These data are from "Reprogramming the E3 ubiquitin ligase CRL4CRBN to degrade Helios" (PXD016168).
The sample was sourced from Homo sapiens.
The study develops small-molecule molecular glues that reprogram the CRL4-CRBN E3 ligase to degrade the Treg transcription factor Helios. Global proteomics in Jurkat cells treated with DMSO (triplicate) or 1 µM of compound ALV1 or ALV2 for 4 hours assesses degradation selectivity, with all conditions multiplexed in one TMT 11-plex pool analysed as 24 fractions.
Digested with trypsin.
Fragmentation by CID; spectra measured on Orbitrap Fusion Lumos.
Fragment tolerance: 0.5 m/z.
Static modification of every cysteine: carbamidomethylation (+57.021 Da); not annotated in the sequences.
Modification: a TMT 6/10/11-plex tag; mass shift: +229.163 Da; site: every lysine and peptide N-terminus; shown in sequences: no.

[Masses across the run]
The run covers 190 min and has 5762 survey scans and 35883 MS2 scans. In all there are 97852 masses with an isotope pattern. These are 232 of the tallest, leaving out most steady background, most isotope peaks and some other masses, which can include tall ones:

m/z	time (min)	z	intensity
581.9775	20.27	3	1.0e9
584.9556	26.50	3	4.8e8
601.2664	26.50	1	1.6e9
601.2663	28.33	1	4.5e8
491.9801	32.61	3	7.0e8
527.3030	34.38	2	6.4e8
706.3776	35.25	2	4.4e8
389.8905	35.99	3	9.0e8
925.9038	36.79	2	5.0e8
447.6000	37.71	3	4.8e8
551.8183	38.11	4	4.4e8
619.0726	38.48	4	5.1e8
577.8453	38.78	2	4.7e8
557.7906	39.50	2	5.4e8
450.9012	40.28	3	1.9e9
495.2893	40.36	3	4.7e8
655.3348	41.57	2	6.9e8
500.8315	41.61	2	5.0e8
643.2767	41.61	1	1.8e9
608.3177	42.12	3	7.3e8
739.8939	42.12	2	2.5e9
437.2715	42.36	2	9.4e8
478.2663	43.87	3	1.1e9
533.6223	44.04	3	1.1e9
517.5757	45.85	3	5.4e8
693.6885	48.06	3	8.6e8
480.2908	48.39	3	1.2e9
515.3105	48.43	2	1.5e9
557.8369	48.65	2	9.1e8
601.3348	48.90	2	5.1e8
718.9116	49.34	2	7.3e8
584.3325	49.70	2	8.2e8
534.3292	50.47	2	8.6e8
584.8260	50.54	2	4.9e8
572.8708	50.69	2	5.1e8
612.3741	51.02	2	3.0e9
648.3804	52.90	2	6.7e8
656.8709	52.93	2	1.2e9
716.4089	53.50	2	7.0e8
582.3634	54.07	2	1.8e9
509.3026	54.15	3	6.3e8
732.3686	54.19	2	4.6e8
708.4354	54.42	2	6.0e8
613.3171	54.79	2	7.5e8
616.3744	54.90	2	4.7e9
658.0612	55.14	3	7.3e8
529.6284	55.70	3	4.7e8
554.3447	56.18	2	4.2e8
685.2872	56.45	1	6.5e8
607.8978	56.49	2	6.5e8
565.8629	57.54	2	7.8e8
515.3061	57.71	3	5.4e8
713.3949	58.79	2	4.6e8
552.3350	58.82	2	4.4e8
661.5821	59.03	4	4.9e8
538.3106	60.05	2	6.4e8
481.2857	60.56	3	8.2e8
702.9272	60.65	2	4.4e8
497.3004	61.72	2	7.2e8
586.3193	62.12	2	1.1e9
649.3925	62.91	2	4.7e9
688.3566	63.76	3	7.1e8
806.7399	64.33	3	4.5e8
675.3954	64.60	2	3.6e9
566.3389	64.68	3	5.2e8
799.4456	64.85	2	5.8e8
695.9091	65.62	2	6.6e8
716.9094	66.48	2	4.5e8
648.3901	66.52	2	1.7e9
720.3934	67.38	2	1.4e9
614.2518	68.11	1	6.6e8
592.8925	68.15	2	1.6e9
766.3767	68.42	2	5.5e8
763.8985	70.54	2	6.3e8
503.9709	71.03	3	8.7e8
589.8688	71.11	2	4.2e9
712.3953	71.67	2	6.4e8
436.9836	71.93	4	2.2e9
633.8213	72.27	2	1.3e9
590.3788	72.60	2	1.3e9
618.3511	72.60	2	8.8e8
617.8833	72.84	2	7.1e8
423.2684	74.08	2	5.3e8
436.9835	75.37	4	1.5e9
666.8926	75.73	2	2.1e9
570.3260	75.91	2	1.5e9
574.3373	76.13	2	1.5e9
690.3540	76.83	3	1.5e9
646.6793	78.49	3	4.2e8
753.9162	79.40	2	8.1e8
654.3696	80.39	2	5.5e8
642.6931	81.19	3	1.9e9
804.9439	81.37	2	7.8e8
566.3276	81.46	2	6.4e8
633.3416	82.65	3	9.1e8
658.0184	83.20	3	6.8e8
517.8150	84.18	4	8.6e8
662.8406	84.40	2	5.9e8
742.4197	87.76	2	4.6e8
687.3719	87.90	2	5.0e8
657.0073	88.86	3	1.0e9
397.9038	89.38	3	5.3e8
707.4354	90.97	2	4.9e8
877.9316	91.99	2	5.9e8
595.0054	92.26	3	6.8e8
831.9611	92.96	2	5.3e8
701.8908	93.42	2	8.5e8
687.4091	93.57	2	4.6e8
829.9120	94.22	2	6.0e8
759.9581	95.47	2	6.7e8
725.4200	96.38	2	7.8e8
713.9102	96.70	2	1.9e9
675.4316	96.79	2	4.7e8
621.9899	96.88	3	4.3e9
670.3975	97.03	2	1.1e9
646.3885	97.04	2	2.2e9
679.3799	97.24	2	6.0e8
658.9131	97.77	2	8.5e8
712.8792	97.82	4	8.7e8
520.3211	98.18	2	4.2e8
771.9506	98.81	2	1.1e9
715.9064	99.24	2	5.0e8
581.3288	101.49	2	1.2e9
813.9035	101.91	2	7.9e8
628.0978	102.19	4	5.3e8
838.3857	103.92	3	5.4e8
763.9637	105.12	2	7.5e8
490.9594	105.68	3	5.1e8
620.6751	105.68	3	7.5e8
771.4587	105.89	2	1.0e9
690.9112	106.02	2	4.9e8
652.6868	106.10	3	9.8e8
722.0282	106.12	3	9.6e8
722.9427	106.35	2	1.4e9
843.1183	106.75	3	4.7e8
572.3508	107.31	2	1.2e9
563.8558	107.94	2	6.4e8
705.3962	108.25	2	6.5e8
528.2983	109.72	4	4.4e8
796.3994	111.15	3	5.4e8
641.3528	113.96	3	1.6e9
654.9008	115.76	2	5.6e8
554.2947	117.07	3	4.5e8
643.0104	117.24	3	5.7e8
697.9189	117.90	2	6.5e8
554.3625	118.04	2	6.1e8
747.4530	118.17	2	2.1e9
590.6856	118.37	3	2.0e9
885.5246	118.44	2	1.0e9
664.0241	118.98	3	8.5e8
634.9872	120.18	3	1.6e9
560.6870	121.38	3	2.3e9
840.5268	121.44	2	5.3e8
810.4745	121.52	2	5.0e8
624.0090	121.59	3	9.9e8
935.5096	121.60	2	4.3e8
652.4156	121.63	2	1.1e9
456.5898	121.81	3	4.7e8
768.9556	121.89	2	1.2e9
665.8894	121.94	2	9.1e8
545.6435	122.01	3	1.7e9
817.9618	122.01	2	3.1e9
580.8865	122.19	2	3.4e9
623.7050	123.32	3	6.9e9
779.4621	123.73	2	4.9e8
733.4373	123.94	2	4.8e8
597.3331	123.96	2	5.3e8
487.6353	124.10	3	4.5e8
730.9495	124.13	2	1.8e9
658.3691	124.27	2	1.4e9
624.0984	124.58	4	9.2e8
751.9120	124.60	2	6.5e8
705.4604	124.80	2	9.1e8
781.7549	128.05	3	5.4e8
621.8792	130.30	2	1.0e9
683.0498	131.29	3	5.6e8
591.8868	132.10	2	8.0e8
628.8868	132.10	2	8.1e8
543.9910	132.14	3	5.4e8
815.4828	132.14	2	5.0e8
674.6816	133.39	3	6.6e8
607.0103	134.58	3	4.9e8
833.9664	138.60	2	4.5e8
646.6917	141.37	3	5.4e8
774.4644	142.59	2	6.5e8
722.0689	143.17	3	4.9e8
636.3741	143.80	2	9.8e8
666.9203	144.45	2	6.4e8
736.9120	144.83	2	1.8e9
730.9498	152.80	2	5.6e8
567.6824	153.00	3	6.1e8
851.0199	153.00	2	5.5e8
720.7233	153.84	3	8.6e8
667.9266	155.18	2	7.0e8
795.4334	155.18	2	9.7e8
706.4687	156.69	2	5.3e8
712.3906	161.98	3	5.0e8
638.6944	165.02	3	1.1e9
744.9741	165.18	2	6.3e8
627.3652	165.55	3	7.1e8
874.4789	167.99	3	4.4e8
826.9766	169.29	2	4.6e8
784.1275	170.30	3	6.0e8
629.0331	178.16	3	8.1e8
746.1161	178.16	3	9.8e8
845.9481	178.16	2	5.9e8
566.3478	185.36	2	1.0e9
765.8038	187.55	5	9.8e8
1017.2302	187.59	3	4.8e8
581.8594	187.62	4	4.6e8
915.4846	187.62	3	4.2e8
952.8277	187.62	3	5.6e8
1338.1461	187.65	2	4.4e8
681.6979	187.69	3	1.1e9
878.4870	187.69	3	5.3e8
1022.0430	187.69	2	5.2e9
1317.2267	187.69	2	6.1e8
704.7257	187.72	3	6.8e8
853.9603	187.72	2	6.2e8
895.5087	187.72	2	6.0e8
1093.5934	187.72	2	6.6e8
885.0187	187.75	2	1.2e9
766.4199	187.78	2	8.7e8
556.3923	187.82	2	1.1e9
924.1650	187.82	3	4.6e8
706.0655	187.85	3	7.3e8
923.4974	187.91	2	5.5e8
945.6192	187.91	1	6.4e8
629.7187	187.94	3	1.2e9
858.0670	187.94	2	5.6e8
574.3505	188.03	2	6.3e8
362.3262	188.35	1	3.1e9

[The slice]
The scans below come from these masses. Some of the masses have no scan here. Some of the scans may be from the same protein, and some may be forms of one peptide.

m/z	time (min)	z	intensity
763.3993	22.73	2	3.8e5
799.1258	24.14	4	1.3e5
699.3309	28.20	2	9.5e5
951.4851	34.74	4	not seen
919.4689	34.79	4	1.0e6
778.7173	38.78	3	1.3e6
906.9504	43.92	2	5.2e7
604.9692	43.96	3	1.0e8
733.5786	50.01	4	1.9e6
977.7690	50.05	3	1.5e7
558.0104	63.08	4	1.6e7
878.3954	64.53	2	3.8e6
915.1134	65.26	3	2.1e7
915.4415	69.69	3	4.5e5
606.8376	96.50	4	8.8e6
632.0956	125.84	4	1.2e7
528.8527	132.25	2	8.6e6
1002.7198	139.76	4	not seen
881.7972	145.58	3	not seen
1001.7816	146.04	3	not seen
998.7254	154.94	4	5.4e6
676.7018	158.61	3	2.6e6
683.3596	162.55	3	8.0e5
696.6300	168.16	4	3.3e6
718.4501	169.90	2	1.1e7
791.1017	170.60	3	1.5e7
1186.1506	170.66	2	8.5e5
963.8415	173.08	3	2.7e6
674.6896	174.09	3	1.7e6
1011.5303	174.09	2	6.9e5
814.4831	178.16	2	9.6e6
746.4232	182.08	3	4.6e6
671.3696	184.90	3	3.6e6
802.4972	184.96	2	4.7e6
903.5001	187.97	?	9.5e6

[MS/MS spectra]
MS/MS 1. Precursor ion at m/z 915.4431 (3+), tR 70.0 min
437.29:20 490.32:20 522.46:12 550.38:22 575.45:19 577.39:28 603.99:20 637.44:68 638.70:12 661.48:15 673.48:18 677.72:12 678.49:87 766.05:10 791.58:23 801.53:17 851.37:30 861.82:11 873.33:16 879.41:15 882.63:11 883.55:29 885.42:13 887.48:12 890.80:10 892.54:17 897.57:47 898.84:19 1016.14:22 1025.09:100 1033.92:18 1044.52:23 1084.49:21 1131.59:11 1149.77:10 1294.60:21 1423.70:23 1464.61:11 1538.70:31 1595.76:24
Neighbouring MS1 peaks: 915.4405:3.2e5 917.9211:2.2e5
Peptide call: N(deam)SIQNQESYEDGPCTITSNK
Posterior probability: 0.70
Other possibilities: NSIQ(deam)NQESYEDGPCTITSNK (prob. 0.15); NSIQN(deam)QESYEDGPCTITSNK (prob. 0.05)
Assignments (top candidate):
490.32 → y2
575.45 → y8++
577.39 → y3
603.99 → y9++
661.48 → y10++
673.48 → b4
678.49 → y4
791.58 → y5
851.37 → y13++
887.48 → a6
892.54 → y6
897.57 → b6-H2O
1025.09 → b16-H2O++
1033.92 → b16++
1044.52 → b7
1084.49 → b17++
1131.59 → b8
1149.77 → y8
1294.60 → b9
1423.70 → b10
1538.70 → b11
1595.76 → b12

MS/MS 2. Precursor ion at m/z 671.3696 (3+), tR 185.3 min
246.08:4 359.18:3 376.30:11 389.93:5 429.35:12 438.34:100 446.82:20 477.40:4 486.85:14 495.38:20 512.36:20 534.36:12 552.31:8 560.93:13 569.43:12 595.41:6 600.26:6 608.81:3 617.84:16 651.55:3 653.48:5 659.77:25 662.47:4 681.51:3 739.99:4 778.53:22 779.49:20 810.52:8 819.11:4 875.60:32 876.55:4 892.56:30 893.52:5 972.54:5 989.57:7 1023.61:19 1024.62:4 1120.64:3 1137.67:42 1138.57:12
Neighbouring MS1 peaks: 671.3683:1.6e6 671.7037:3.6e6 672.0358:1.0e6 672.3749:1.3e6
Peptide call: SFDTVIMNPPFGTK
Posterior probability: 0.99
Assignments:
376.30 → y1
389.93 → y5++
438.34 → y6++
446.82 → b6++
477.40 → y2
495.38 → y7++
512.36 → b7++
534.36 → y3
560.93 → y8++
569.43 → b8++
617.84 → b9++ or y9++
662.47 → b4-H2O
681.51 → y4
739.99 → b11++
778.53 → y5
819.11 → b13++
875.60 → y6
876.55 → y6 13C
892.56 → b6
893.52 → b6 13C
989.57 → y7
1023.61 → b7
1024.62 → b7 13C
1120.64 → y8
1137.67 → b8
1138.57 → b8 13C

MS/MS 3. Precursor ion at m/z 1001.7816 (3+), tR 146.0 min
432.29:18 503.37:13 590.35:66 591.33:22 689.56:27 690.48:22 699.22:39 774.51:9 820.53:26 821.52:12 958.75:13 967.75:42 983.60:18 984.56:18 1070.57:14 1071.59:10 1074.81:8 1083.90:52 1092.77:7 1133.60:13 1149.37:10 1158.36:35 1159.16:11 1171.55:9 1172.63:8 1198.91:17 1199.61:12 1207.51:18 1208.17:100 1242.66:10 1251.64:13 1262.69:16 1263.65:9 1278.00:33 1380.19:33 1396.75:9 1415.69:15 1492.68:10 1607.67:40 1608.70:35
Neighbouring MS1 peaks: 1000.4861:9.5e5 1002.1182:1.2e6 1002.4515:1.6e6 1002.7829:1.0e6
Peptide call: TQSDLNNMEDDDPQTSYMVSAWAR
Posterior probability: 0.99
Assignments:
432.29 → y3
503.37 → y4
590.35 → y5
591.33 → y5 13C
689.56 → y6 or b10++
699.22 → y12++
774.51 → b5
820.53 → y7
821.52 → y7 13C
958.75 → b15-H2O++
967.75 → b15++
983.60 → y8
984.56 → b7-H2O
1070.57 → y9
1071.59 → y9 13C
1092.77 → b17++
1133.60 → b8
1158.36 → b18++
1171.55 → y10
1172.63 → y10 13C
1207.51 → b19++
1262.69 → b9
1263.65 → b9 13C
1396.75 → y12
1492.68 → b11
1607.67 → b12
1608.70 → b12 13C

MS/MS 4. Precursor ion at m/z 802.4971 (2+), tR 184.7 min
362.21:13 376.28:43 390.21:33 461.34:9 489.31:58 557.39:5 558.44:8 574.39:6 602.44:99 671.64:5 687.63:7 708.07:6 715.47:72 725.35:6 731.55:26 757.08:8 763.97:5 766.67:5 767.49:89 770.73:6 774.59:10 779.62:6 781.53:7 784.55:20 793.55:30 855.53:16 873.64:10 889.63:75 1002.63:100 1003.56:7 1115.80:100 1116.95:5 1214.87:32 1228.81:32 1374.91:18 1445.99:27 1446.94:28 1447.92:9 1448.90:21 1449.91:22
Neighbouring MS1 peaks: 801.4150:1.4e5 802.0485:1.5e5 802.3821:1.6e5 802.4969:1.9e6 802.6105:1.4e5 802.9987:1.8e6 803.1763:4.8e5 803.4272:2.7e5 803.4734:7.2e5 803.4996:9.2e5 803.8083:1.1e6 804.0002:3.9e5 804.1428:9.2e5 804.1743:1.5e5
Peptide call: CVLLSAELLK
Posterior probability: 0.99
Assignments:
362.21 → a1
376.28 → y1
390.21 → b1
461.34 → a2
489.31 → b2
558.44 → y8++
574.39 → a3
602.44 → b3 or y3
687.63 → a4
715.47 → b4
731.55 → y4
774.59 → a5
784.55 → b5-H2O or y5-H2O
793.55 → precursor-H2O++
855.53 → b6-H2O
873.64 → b6
889.63 → y6
1002.63 → y7 or b7
1115.80 → y8
1116.95 → y8 13C
1214.87 → y9
1228.81 → b9

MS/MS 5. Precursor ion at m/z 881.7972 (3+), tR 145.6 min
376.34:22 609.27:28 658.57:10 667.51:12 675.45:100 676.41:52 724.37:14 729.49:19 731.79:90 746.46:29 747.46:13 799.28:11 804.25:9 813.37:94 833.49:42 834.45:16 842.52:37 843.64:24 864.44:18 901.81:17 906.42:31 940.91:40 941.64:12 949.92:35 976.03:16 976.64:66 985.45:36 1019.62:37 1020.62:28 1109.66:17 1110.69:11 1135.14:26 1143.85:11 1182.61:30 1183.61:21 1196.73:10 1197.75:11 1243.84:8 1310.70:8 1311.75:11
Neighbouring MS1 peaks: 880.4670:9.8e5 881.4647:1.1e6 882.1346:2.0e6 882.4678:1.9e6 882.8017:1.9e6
Peptide call: ELQELPGLSHQYWSAPSDK
Posterior probability: 0.99
Assignments:
376.34 → y1
658.57 → b10-H2O++
667.51 → b10++
675.45 → y4
676.41 → y4 13C
724.37 → y10++
729.49 → b4
731.79 → b11++
746.46 → y5
747.46 → y5 13C
813.37 → b12++
833.49 → y6
834.45 → y6 13C
842.52 → b5
843.64 → b5 13C
901.81 → y14++
906.42 → b13++
949.92 → b14++
976.03 → b15-H2O++
985.45 → b15++
1019.62 → y7
1020.62 → y7 13C
1109.66 → b8
1110.69 → b8 13C
1182.61 → y8
1183.61 → y8 13C
1196.73 → b9
1310.70 → y9

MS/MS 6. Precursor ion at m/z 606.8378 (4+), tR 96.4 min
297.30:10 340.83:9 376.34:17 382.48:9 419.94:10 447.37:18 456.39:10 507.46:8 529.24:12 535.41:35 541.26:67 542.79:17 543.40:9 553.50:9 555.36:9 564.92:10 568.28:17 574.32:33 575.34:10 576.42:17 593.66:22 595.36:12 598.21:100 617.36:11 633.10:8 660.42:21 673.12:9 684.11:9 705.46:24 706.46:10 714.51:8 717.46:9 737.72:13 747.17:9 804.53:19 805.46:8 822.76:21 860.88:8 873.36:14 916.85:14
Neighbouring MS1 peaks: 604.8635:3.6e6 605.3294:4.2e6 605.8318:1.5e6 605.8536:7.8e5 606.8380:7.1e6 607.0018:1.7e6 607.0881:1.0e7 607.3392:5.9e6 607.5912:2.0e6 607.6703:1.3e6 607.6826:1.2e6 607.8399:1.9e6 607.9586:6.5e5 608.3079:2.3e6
Peptide call: ILHSTGLEFQHQVEEAK
Posterior probability: 0.99
Assignments:
297.30 → b3++
340.83 → b4++
376.34 → y1
419.94 → b6++
447.37 → y2
456.39 → b2
535.41 → y7++
541.26 → b8++ or b12+++
574.32 → b13+++
576.42 → y3
673.12 → y9++
705.46 → y4
706.46 → y4 13C
737.72 → y10++
747.17 → b11++
804.53 → y5
805.46 → y5 13C
822.76 → y12++

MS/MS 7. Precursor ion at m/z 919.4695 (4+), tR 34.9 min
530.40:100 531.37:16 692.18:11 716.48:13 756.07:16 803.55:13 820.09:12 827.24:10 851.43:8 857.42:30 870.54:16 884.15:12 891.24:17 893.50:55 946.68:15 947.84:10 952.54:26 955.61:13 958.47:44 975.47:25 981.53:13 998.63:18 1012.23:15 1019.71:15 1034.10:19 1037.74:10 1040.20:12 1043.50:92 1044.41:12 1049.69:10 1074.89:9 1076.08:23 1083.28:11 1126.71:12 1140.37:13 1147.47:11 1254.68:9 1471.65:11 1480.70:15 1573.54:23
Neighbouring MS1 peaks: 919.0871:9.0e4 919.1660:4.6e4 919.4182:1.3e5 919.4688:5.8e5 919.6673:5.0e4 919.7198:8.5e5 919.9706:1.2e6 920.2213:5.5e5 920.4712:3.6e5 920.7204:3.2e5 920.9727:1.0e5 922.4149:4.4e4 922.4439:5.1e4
Peptide call: QQQQQQQQQQQQQQQQQQHVTSWPGK
Posterior probability: 0.90
Assignments:
530.40 → y3
531.37 → y3 13C
716.48 → y4
756.07 → b10++
803.55 → y5
820.09 → b11++
827.24 → y12++
870.54 → b5
884.15 → b12++
891.24 → y13++
893.50 → y20+++
981.53 → b6-NH3
998.63 → b6
1012.23 → b14++
1076.08 → b15++
1083.28 → y16++
1126.71 → b7
1140.37 → b16++
1147.47 → y17++
1254.68 → b8
1480.70 → b22++
1573.54 → b23++

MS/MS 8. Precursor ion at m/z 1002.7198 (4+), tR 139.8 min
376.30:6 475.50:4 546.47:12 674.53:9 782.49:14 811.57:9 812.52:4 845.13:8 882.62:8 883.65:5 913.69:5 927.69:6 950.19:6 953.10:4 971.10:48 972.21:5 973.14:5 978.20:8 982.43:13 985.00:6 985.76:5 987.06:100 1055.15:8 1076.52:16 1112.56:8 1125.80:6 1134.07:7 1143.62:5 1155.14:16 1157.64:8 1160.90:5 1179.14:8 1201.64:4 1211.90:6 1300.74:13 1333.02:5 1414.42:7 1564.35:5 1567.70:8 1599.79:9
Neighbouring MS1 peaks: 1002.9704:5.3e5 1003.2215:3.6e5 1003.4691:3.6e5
Peptide call: LINPDGSESGCGGWGHM(ox)M(ox)GDEGSAYWIAHQAVK
Posterior probability: 0.90
Assignments:
376.30 → y1
475.50 → y2
546.47 → y3
674.53 → y4
782.49 → b5
811.57 → y5
812.52 → y5 13C
845.13 → y13++
882.62 → y6
883.65 → y6 13C
927.69 → b16++
1076.52 → y28+++
1155.14 → b30+++
1414.42 → b25++

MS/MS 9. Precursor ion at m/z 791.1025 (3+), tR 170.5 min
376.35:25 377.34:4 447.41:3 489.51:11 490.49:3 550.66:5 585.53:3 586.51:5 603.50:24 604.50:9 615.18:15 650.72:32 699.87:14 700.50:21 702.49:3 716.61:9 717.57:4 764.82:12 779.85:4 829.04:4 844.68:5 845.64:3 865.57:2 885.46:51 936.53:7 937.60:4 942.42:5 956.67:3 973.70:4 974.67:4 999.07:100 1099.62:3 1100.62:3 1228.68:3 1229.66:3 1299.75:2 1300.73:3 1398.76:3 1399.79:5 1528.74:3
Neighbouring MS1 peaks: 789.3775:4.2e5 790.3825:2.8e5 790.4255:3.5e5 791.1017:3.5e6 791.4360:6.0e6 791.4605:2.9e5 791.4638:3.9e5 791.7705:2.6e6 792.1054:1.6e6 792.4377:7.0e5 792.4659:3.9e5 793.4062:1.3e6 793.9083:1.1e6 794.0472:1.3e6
Peptide call: TTGNVYAYEAVEQLNIK
Posterior probability: 0.99
Assignments:
376.35 → y1
377.34 → y1 13C
489.51 → y2
490.49 → y2 13C
550.66 → b8++
603.50 → y3
604.50 → y3 13C
615.18 → b9++
650.72 → b10++
699.87 → b11++
702.49 → b5
716.61 → y4
717.57 → y4 13C
764.82 → b12++
844.68 → y5
845.64 → y5 13C
865.57 → b6
936.53 → b7
937.60 → b7 13C
956.67 → y6-NH3
973.70 → y6
1099.62 → b8
1228.68 → b9
1229.66 → b9 13C
1299.75 → b10
1398.76 → b11

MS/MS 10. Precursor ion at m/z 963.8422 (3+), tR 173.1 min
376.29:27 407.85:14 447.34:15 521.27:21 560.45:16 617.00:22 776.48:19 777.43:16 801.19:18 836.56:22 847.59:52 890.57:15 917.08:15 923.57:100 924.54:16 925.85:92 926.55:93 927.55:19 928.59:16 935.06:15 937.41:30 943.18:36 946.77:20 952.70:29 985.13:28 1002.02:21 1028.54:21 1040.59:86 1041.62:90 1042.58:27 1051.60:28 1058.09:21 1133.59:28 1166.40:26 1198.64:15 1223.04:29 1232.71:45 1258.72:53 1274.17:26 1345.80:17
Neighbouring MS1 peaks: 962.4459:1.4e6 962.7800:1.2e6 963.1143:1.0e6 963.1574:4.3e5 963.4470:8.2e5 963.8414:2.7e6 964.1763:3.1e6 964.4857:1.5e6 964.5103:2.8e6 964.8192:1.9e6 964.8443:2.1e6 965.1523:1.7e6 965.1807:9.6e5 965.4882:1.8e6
Peptide call: N(deam)GQHFIIPQM(ox)ADSSLDLSELAK
Posterior probability: 0.50
Other possibilities: NGQ(deam)HFIIPQM(ox)ADSSLDLSELAK (prob. 0.05); other (prob. 0.45)
Assignments (top candidate):
376.29 → y1
407.85 → b5++
447.34 → y2
521.27 → b7++
560.45 → y3
776.48 → y5
925.85 → y15++
943.18 → b15++
1040.59 → b7

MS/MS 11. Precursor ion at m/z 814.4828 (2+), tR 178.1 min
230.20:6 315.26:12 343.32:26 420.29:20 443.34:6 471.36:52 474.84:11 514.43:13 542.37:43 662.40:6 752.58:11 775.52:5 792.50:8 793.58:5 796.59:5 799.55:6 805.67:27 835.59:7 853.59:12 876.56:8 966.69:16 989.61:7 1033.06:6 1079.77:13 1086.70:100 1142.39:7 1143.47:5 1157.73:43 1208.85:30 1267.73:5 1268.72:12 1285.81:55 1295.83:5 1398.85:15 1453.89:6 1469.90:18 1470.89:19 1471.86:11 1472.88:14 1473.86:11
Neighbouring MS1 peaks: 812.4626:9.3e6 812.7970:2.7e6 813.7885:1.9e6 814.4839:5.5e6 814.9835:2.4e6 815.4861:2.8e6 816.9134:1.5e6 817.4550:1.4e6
Peptide call: LQAPLTLLESSAR
Posterior probability: 0.99
Assignments:
315.26 → a1 or y3-H2O
343.32 → b1
420.29 → y4
443.34 → a2
471.36 → b2
514.43 → a3
542.37 → b3
662.40 → y6
752.58 → b5
775.52 → y7
805.67 → precursor-H2O++
835.59 → b6-H2O
853.59 → b6
876.56 → y8
966.69 → b7
989.61 → y9
1079.77 → b8
1086.70 → y10
1157.73 → y11
1208.85 → b9
1267.73 → y12-H2O
1268.72 → y12-NH3
1285.81 → y12
1295.83 → b10
1453.89 → b12

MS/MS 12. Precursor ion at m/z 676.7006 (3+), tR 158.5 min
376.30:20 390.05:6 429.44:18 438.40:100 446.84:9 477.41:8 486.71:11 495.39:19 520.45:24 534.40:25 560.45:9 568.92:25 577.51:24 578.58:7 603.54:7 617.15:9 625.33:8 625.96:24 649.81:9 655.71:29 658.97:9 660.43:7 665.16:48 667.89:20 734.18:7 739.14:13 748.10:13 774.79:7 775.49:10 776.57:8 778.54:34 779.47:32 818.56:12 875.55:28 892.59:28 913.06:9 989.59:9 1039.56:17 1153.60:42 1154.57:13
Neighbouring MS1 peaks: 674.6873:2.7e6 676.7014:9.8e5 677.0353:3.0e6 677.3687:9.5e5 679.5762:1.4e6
Compared with scan 2, the neutral mass is about 15.99 Da heavier. Shared peaks include scan 2's y1, y2, y3, y5, y6, y6++, y7 and y7++. Shifted by that mass, divided by the ion's charge: that scan's b7 to 1039.56, b7++ to 520.45, b8 to 1153.60, b8++ to 577.51, b11++ to 748.10.
Peptide call: SFDTVIM(ox)NPPFGTK
Posterior probability: 0.99
Assignments:
376.30 → y1
438.40 → y6++
446.84 → b6++
477.41 → y2
495.39 → y7++
520.45 → b7++
534.40 → y3
568.92 → y8++
577.51 → b8++
625.33 → y9++
739.14 → b11-H2O++
748.10 → b11++
778.54 → y5
875.55 → y6
892.59 → b6
989.59 → y7
1039.56 → b7
1153.60 → b8
1154.57 → b8 13C

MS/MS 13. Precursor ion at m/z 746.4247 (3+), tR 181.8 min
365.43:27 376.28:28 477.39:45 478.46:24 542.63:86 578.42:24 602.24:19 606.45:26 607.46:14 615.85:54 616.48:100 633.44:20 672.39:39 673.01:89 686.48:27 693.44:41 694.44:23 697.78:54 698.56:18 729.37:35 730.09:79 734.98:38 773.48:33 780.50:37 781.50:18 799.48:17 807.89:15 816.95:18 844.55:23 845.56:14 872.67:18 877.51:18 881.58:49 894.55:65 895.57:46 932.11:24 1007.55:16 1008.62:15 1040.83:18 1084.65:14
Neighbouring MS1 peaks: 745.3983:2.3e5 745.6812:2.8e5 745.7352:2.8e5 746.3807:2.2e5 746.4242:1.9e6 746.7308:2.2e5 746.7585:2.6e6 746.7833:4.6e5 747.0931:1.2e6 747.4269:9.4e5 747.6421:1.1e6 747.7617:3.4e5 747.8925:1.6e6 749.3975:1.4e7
Peptide call: RVEDLLQFINSSETK
Posterior probability: 0.99
Assignments:
365.43 → b4++
376.28 → y1
477.39 → y2
542.63 → b7++
606.45 → y3
615.85 → b8++
672.39 → b9++
693.44 → y4
694.44 → y4 13C
729.37 → b4 or b10++
780.50 → y5
781.50 → y5 13C
816.95 → b12++
894.55 → y6
895.57 → y6 13C
1007.55 → y7

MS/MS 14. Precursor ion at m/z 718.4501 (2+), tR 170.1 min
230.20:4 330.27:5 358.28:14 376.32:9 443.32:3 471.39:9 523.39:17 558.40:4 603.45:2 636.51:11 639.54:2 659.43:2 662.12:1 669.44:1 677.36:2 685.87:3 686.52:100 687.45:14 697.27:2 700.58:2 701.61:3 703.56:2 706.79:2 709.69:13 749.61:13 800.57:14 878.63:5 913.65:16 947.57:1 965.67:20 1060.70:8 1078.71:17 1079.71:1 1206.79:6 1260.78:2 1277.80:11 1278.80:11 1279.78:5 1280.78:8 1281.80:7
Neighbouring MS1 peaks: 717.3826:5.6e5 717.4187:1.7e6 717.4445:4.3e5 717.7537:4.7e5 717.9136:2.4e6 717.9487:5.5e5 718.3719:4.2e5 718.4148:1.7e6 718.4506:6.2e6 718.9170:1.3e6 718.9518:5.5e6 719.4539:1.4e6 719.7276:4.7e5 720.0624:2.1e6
Peptide call: QISELLFK
Posterior probability: 0.99
Assignments:
330.27 → a1
358.28 → b1
376.32 → y1
443.32 → a2
471.39 → b2
523.39 → y2
558.40 → b3
636.51 → y3
669.44 → b4-H2O
709.69 → precursor-H2O++
749.61 → y4
800.57 → b5
878.63 → y5
913.65 → b6
965.67 → y6
1060.70 → b7
1078.71 → y7
1079.71 → y7 13C

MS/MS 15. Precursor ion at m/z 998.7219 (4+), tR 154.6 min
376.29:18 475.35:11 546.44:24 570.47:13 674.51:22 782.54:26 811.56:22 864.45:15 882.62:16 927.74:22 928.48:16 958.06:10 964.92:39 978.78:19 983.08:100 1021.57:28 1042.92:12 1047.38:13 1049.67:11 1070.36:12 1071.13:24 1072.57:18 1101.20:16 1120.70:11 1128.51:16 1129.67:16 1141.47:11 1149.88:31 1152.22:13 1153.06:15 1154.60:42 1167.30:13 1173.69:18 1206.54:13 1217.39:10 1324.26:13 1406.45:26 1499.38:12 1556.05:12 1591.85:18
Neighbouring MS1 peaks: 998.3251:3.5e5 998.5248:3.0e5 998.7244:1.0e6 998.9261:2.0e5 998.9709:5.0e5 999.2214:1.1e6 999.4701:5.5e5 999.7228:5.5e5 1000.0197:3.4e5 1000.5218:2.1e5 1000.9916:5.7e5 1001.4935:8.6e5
Peptide call: LINPDGSESGCGGWGHMM(ox)GDEGSAYWIAHQAVK
Posterior probability: 0.45
Other possibilities: LINPDGSESGCGGWGHM(ox)MGDEGSAYWIAHQAVK (prob. 0.40)
Assignments (top candidate):
376.29 → y1
475.35 → y2
546.44 → y3
570.47 → b3
674.51 → y4
782.54 → b5
811.56 → y5
882.62 → y6
927.74 → b16++
1070.36 → y17++
1071.13 → y28+++
1129.67 → y18-H2O++
1149.88 → b30+++
1167.30 → y19++
1206.54 → b32+++
1217.39 → b21++ or y32+++
1406.45 → b25++
1499.38 → b26++
1556.05 → b27++

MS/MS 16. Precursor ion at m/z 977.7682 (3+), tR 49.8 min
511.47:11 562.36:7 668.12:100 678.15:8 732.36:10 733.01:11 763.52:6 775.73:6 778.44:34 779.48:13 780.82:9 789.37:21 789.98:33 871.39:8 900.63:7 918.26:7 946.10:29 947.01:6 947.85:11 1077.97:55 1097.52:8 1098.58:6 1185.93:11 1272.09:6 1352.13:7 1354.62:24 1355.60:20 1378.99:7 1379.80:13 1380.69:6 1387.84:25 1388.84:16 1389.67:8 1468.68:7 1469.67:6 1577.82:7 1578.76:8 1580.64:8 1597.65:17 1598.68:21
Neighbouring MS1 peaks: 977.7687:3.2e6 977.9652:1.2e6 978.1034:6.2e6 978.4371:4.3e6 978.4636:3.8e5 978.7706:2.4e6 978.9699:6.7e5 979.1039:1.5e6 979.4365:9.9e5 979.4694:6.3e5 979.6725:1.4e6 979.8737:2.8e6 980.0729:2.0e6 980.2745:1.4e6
Peptide call: CNCKPTDENPCGFDSECLNR
Posterior probability: 0.90
Assignments:
511.47 → b4++
562.36 → y4
668.12 → b7++
678.15 → y11++
732.36 → b8++
778.44 → y6
779.48 → y6 13C
789.37 → b9++
918.26 → b11++
1077.97 → b14++
1097.52 → y9
1098.58 → y9 13C
1185.93 → b16++
1354.62 → y11
1355.60 → y11 13C
1378.99 → b19++
1468.68 → y12
1469.67 → y12 13C
1577.82 → b9
1578.76 → b9 13C
1580.64 → y13-NH3
1597.65 → y13
1598.68 → y13 13C

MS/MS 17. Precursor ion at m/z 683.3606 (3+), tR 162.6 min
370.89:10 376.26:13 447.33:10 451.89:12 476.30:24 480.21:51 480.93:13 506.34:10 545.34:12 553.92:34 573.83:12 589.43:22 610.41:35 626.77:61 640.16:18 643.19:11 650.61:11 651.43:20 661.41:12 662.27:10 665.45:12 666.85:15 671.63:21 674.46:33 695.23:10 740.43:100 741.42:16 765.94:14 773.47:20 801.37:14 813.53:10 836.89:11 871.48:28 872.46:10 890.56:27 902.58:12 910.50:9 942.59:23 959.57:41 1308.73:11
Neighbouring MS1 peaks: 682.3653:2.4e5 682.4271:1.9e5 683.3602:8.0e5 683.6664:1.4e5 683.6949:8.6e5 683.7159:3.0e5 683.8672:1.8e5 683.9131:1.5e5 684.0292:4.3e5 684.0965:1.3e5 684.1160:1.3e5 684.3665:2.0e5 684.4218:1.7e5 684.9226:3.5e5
Peptide call: AVPIYEGFAMPHSIMR
Posterior probability: 0.99
Assignments:
370.89 → y6++
480.21 → y12+++ or b7++
506.34 → y4
553.92 → b8++
573.83 → y10++
589.43 → b9++
610.41 → b4
740.43 → y6
741.42 → y6 13C
773.47 → b5
871.48 → y7
872.46 → y7 13C
902.58 → b6
942.59 → y8
959.57 → b7
1308.73 → b10

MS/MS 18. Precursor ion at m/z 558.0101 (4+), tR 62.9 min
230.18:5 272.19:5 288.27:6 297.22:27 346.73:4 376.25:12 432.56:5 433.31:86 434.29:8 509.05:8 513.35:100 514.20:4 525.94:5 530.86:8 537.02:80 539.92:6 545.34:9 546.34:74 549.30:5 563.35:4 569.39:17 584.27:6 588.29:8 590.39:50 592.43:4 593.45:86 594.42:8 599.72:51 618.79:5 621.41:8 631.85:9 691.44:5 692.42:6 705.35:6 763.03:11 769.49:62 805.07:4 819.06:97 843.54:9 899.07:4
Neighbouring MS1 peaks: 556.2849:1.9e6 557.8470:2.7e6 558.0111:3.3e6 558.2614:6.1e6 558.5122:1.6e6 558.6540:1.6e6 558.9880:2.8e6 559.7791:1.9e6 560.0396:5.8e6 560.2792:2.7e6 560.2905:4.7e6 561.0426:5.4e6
Peptide call: WECPWHHCDVCGK
Posterior probability: 0.99
Assignments:
297.22 → y3++
346.73 → y4++
376.25 → y1
433.31 → y2
434.29 → y2 13C
513.35 → b9+++
545.34 → b2
546.34 → b10+++
563.35 → b6++
593.45 → y3
594.42 → y3 13C
599.72 → b11+++
621.41 → y8++
631.85 → b7++
692.42 → y4
705.35 → b3
763.03 → y10++
769.49 → b9++
819.06 → b10++

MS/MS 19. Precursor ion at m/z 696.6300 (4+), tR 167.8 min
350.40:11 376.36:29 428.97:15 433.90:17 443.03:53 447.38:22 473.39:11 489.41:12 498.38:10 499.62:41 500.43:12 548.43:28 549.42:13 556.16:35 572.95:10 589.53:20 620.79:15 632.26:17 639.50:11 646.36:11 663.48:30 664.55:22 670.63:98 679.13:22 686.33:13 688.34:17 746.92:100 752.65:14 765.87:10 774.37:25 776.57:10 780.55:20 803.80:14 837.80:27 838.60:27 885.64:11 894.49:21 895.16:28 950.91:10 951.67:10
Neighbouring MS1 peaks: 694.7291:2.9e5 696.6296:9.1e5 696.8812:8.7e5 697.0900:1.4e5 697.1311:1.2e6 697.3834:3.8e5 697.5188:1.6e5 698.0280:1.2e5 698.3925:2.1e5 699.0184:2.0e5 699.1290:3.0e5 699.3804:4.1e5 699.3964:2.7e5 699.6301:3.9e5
Peptide call: IPYGSHIIPFHLCQDLDTAK
Posterior probability: 0.90
Assignments:
376.36 → y1
443.03 → b6++
447.38 → y2
499.62 → b7++
548.43 → y3
549.42 → y3 13C
556.16 → b8++
663.48 → y4
776.57 → y5
837.80 → y12++
950.91 → y14++

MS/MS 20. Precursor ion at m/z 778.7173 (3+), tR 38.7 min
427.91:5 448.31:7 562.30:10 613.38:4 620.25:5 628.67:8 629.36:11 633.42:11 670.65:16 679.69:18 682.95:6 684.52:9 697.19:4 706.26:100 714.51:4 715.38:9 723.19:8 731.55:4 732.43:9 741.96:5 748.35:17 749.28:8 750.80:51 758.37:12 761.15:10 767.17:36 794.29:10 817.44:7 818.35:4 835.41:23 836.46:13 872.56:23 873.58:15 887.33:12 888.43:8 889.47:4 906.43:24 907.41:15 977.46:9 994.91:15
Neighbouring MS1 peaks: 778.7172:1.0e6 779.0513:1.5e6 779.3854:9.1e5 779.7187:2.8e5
Peptide call: IQAAASTPTN(deam)ATAASDANTGDR
Posterior probability: 0.80
Other possibilities: IQ(deam)AAASTPTNATAASDANTGDR (prob. 0.05); other (prob. 0.15)
Assignments (top candidate):
448.31 → y4
562.30 → y5
613.38 → b4
633.42 → y6
670.65 → b12-H2O++
679.69 → b12++
684.52 → b5
706.26 → b13-H2O++
748.35 → y7
749.28 → y7 13C
750.80 → b14++
794.29 → b15++
835.41 → y8
836.46 → y8 13C
872.56 → b7
873.58 → b7 13C
887.33 → b17++
906.43 → y9
907.41 → y9 13C
977.46 → y10

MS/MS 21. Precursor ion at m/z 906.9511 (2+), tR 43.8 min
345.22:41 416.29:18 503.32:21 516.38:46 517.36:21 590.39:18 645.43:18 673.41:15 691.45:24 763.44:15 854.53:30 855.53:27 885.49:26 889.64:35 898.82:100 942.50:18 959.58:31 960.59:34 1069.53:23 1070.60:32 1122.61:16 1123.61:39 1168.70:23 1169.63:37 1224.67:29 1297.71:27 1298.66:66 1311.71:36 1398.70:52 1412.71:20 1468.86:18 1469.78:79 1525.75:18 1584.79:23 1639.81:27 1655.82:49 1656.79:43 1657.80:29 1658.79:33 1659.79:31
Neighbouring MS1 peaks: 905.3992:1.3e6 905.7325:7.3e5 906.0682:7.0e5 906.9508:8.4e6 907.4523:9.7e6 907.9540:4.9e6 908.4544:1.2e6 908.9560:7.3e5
Peptide call: DASSTYSQVENLNR
Posterior probability: 0.99
Assignments:
345.22 → b1
416.29 → b2
503.32 → b3
516.38 → y4
517.36 → y4 13C
590.39 → b4
645.43 → y5
673.41 → b5-H2O
691.45 → b5
854.53 → b6
942.50 → y8-NH3
959.58 → y8
1069.53 → b8
1122.61 → y9
1168.70 → b9
1297.71 → b10
1468.86 → y13

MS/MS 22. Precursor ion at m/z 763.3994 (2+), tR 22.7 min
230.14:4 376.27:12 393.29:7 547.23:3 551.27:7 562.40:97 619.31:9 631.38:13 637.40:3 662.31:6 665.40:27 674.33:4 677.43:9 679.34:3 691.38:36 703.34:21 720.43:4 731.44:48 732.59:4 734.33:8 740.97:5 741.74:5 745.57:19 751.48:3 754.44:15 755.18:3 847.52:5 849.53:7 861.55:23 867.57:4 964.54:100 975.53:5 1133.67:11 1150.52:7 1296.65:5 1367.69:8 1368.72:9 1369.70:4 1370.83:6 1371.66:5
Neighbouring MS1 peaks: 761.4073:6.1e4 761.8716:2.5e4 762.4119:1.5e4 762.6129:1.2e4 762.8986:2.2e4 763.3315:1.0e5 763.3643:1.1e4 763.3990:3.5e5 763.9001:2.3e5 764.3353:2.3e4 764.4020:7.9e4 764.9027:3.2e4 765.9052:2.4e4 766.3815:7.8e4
Peptide call: YGTNPSN(deam)GEK
Posterior probability: 0.99
Assignments:
376.27 → y1
393.29 → b1
551.27 → b3
562.40 → y3
637.40 → a4
665.40 → b4
677.43 → y4
745.57 → b5-NH3
754.44 → precursor-H2O++
849.53 → b6
861.55 → y6
964.54 → b7
975.53 → y7
1133.67 → y9
1150.52 → b9

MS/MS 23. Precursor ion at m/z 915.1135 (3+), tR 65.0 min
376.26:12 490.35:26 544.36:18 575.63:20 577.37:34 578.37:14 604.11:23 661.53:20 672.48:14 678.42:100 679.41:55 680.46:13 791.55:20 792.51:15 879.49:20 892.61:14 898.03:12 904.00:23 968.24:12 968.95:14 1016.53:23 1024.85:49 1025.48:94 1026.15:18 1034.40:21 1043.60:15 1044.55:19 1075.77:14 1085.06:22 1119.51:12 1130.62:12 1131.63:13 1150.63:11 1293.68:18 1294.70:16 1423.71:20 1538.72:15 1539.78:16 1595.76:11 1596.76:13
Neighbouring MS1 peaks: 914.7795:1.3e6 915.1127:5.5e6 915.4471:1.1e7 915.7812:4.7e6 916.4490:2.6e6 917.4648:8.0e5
Peptide call: NSIQNQESYEDGPCTITSNK
Posterior probability: 0.99
Assignments:
376.26 → y1
490.35 → y2
544.36 → b3
575.63 → y8++
577.37 → y3
578.37 → y3 13C
604.11 → y9++
661.53 → y10++
672.48 → b4
678.42 → y4
679.41 → y4 13C
791.55 → y5
892.61 → y6
968.24 → b15-H2O++
1024.85 → b16-H2O++
1025.48 → b7-H2O
1043.60 → b7
1130.62 → b8
1131.63 → y8-H2O
1293.68 → b9
1294.70 → b9 13C
1595.76 → y12-H2O
1596.76 → y12-NH3

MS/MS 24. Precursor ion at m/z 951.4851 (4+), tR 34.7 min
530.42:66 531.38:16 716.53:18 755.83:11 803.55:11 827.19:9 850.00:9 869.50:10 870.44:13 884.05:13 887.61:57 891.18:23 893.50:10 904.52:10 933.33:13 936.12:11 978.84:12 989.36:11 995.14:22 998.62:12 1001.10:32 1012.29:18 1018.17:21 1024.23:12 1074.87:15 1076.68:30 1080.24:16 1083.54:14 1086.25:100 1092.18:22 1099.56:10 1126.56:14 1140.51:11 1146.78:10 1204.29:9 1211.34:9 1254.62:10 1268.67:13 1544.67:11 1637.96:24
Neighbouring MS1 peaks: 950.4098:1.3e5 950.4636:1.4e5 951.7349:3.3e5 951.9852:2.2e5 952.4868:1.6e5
Relative to scan 7, this peptide measures about 128.06 Da heavier. The peaks in common include that scan's b5, b6, b7, b8, b12++, b14++ and b16++. Shifted by that mass, divided by the ion's charge: that scan's y12++ to 891.18 (y13++ here), y17++ to 1211.34 (y18++ here), y20+++ to 936.12 (y21+++ here).
Peptide call: QQQQQQQQQQQQQQQQQQHVTSWPGKQ
Posterior probability: 0.90
Assignments:
827.19 → y12++
870.44 → b5
884.05 → b12++
891.18 → y13++
893.50 → y20+++
936.12 → y21+++
978.84 → y22+++
998.62 → b6
1012.29 → b14++
1083.54 → y16++
1126.56 → b7
1140.51 → b16++
1204.29 → b17++
1211.34 → y18++
1254.62 → b8
1268.67 → y9

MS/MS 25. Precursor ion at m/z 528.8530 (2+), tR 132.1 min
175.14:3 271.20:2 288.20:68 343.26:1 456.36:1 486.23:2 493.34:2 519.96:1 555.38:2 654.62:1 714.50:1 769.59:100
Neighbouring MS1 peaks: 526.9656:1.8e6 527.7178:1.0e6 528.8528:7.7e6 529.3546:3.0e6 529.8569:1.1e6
Peptide call: LLVVDIR
Posterior probability: 0.98
Assignments:
175.14 → y1
271.20 → y2-NH3
288.20 → y2
343.26 → b1
456.36 → b2
555.38 → b3
714.50 → y6
769.59 → b5

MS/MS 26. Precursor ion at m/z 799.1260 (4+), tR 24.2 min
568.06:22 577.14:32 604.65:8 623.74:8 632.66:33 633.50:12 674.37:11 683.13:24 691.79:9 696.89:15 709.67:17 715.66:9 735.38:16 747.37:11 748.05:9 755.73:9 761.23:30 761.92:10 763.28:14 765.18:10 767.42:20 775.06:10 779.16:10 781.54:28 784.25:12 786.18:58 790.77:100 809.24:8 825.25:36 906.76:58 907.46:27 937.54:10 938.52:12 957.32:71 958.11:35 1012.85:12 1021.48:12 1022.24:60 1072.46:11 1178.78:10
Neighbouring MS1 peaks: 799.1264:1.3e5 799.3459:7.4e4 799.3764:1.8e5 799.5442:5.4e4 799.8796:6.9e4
Peptide call: SETSTSDNTETYQENTSSSGHPTFK
Posterior probability: 0.90
Assignments:
735.38 → b5
761.23 → y12++
825.25 → y13++
906.76 → y14++
937.54 → b7
957.32 → y15++
1021.48 → y16++
1072.46 → y17++ or y8-NH3

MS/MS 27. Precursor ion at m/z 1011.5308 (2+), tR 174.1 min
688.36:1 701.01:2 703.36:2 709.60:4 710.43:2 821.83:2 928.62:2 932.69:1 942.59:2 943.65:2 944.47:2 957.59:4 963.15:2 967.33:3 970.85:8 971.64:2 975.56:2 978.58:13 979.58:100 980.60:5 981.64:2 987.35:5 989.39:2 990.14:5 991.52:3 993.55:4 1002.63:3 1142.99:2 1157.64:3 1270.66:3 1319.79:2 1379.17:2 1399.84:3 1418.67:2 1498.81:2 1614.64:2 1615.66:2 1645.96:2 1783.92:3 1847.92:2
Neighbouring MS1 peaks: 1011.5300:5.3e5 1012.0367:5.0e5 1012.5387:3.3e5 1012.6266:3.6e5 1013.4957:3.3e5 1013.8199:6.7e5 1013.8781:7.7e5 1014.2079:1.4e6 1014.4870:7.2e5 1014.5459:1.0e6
Peptide call: M(ox)FVELNNLLNTTPDR
Posterior probability: 0.99
Assignments:
703.36 → y6
979.58 → b6
980.60 → b6 13C
1002.63 → precursor-H2O++
1157.64 → y10
1270.66 → y11
1319.79 → b9
1399.84 → y12

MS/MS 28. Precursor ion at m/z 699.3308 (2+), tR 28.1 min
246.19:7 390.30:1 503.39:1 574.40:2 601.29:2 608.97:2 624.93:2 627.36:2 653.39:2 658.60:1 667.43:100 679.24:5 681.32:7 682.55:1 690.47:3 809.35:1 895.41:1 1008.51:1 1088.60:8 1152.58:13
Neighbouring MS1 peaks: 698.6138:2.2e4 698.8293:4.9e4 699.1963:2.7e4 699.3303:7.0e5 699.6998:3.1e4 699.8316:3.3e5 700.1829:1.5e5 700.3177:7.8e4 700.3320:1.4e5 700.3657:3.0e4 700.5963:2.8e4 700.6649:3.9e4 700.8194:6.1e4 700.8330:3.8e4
Peptide call: CIAGM(ox)CVDAR
Posterior probability: 0.90
Assignments:
246.19 → y2
390.30 → b1
503.39 → b2
574.40 → b3
690.47 → precursor-H2O++
1152.58 → b8

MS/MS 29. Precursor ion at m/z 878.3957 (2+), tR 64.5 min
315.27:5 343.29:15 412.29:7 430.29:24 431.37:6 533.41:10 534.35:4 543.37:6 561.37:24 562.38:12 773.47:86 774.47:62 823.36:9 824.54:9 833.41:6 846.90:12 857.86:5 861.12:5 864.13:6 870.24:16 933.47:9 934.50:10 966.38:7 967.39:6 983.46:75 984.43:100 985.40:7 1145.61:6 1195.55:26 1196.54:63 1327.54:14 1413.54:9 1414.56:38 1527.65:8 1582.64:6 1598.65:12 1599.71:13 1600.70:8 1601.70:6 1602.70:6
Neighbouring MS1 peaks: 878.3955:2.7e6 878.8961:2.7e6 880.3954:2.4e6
Peptide call: LSMPDCPNCNYR
Posterior probability: 0.90
Assignments:
315.27 → a1
343.29 → b1
412.29 → b2-H2O
430.29 → b2
431.37 → b2 13C
533.41 → a3
543.37 → b3-H2O
561.37 → b3
562.38 → b3 13C
773.47 → b5
823.36 → y6
870.24 → precursor-NH3++
933.47 → b6
966.38 → y7-NH3
983.46 → y7
1195.55 → y9
1413.54 → y11

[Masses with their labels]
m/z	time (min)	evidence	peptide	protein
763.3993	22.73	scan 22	YGTNPSN(deam)GEK	PPIL2
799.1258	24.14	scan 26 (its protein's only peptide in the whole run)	SETSTSDNTETYQENTSSSGHPTFK	RNF138 (rests on one peptide)
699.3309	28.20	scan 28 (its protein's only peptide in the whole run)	CIAGM(ox)CVDAR	TRIM32 (rests on one peptide)
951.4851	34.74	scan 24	QQQQQQQQQQQQQQQQQQHVTSWPGKQ	VEZF1
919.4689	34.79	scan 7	QQQQQQQQQQQQQQQQQQHVTSWPGK	VEZF1
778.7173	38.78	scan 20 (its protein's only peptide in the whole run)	IQAAASTPTN(deam)ATAASDANTGDR (site uncertain)	GSK3B (rests on one peptide)
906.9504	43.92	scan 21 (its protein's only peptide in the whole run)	DASSTYSQVENLNR	LRWD1 (rests on one peptide)
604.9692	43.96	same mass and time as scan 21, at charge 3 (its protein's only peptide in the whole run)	DASSTYSQVENLNR	LRWD1 (rests on one peptide)
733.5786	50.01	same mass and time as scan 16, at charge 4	CNCKPTDENPCGFDSECLNR	NSD2
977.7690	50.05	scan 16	CNCKPTDENPCGFDSECLNR	NSD2
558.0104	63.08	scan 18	WECPWHHCDVCGK	NSD2
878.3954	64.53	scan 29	LSMPDCPNCNYR	FAM193A
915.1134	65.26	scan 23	NSIQNQESYEDGPCTITSNK	TRAPPC8
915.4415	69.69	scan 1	N(deam)SIQNQESYEDGPCTITSNK (site uncertain)	TRAPPC8
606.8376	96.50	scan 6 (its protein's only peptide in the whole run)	ILHSTGLEFQHQVEEAK	TUBGCP5 (rests on one peptide)
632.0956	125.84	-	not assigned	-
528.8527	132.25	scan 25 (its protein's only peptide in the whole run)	LLVVDIR	TBCK (rests on one peptide)
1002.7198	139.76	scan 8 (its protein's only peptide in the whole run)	LINPDGSESGCGGWGHM(ox)M(ox)GDEGSAYWIAHQAVK	NAGK (rests on one peptide)
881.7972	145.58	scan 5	ELQELPGLSHQYWSAPSDK	APEX1
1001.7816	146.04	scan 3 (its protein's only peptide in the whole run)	TQSDLNNMEDDDPQTSYMVSAWAR	RANBP6 (rests on one peptide)
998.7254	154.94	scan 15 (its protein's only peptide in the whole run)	LINPDGSESGCGGWGHMM(ox)GDEGSAYWIAHQAVK (site uncertain)	NAGK (rests on one peptide)
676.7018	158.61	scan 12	SFDTVIM(ox)NPPFGTK	METTL5
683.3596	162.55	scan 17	AVPIYEGFAMPHSIMR	ACTR1A (or a close relative)
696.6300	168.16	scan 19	IPYGSHIIPFHLCQDLDTAK	LRR1
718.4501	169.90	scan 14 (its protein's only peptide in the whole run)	QISELLFK	ZMYM1 (rests on one peptide)
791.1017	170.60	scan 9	TTGNVYAYEAVEQLNIK	PPIL2
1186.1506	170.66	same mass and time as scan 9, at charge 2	TTGNVYAYEAVEQLNIK	PPIL2
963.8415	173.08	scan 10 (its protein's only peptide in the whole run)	N(deam)GQHFIIPQM(ox)ADSSLDLSELAK (uncertain)	GIT2, if the peptide is right (rests on one peptide)
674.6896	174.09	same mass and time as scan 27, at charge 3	M(ox)FVELNNLLNTTPDR	ELP6
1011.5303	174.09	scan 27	M(ox)FVELNNLLNTTPDR	ELP6
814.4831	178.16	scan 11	LQAPLTLLESSAR	LRR1
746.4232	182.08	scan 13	RVEDLLQFINSSETK	FAM193A
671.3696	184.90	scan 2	SFDTVIMNPPFGTK	METTL5
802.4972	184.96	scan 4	CVLLSAELLK	TRAPPC8
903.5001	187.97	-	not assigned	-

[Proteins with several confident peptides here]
- Scans 1, 4 and 23: 2 peptides of Trafficking protein particle complex subunit 8 (TRAPPC8, Q9Y2L5). These scans cover residues 252-271 and 505-514 of its 1435 residues.
- Scans 7 and 24: 2 peptides of Vascular endothelial zinc finger 1 (VEZF1, Q14119). These scans cover residues 337-363 of its 521 residues.
- Scans 9 and 22: 2 peptides of RING-type E3 ubiquitin-protein ligase PPIL2 (PPIL2, Q13356). These scans cover residues 73-82 and 121-137 of its 520 residues.
- Scans 11 and 19: 2 peptides of Leucine-rich repeat protein 1 (LRR1, Q96L50). These scans cover residues 317-329 and 336-355 of its 414 residues.
- Scans 13 and 29: 2 peptides of Protein FAM193A (FAM193A, P78312). These scans cover residues 197-208 and 847-861 of its 1265 residues.
- Scans 16 and 18: 2 peptides of Histone-lysine N-methyltransferase NSD2 (NSD2, O96028). These scans cover residues 1016-1035 and 1278-1290 of its 1365 residues.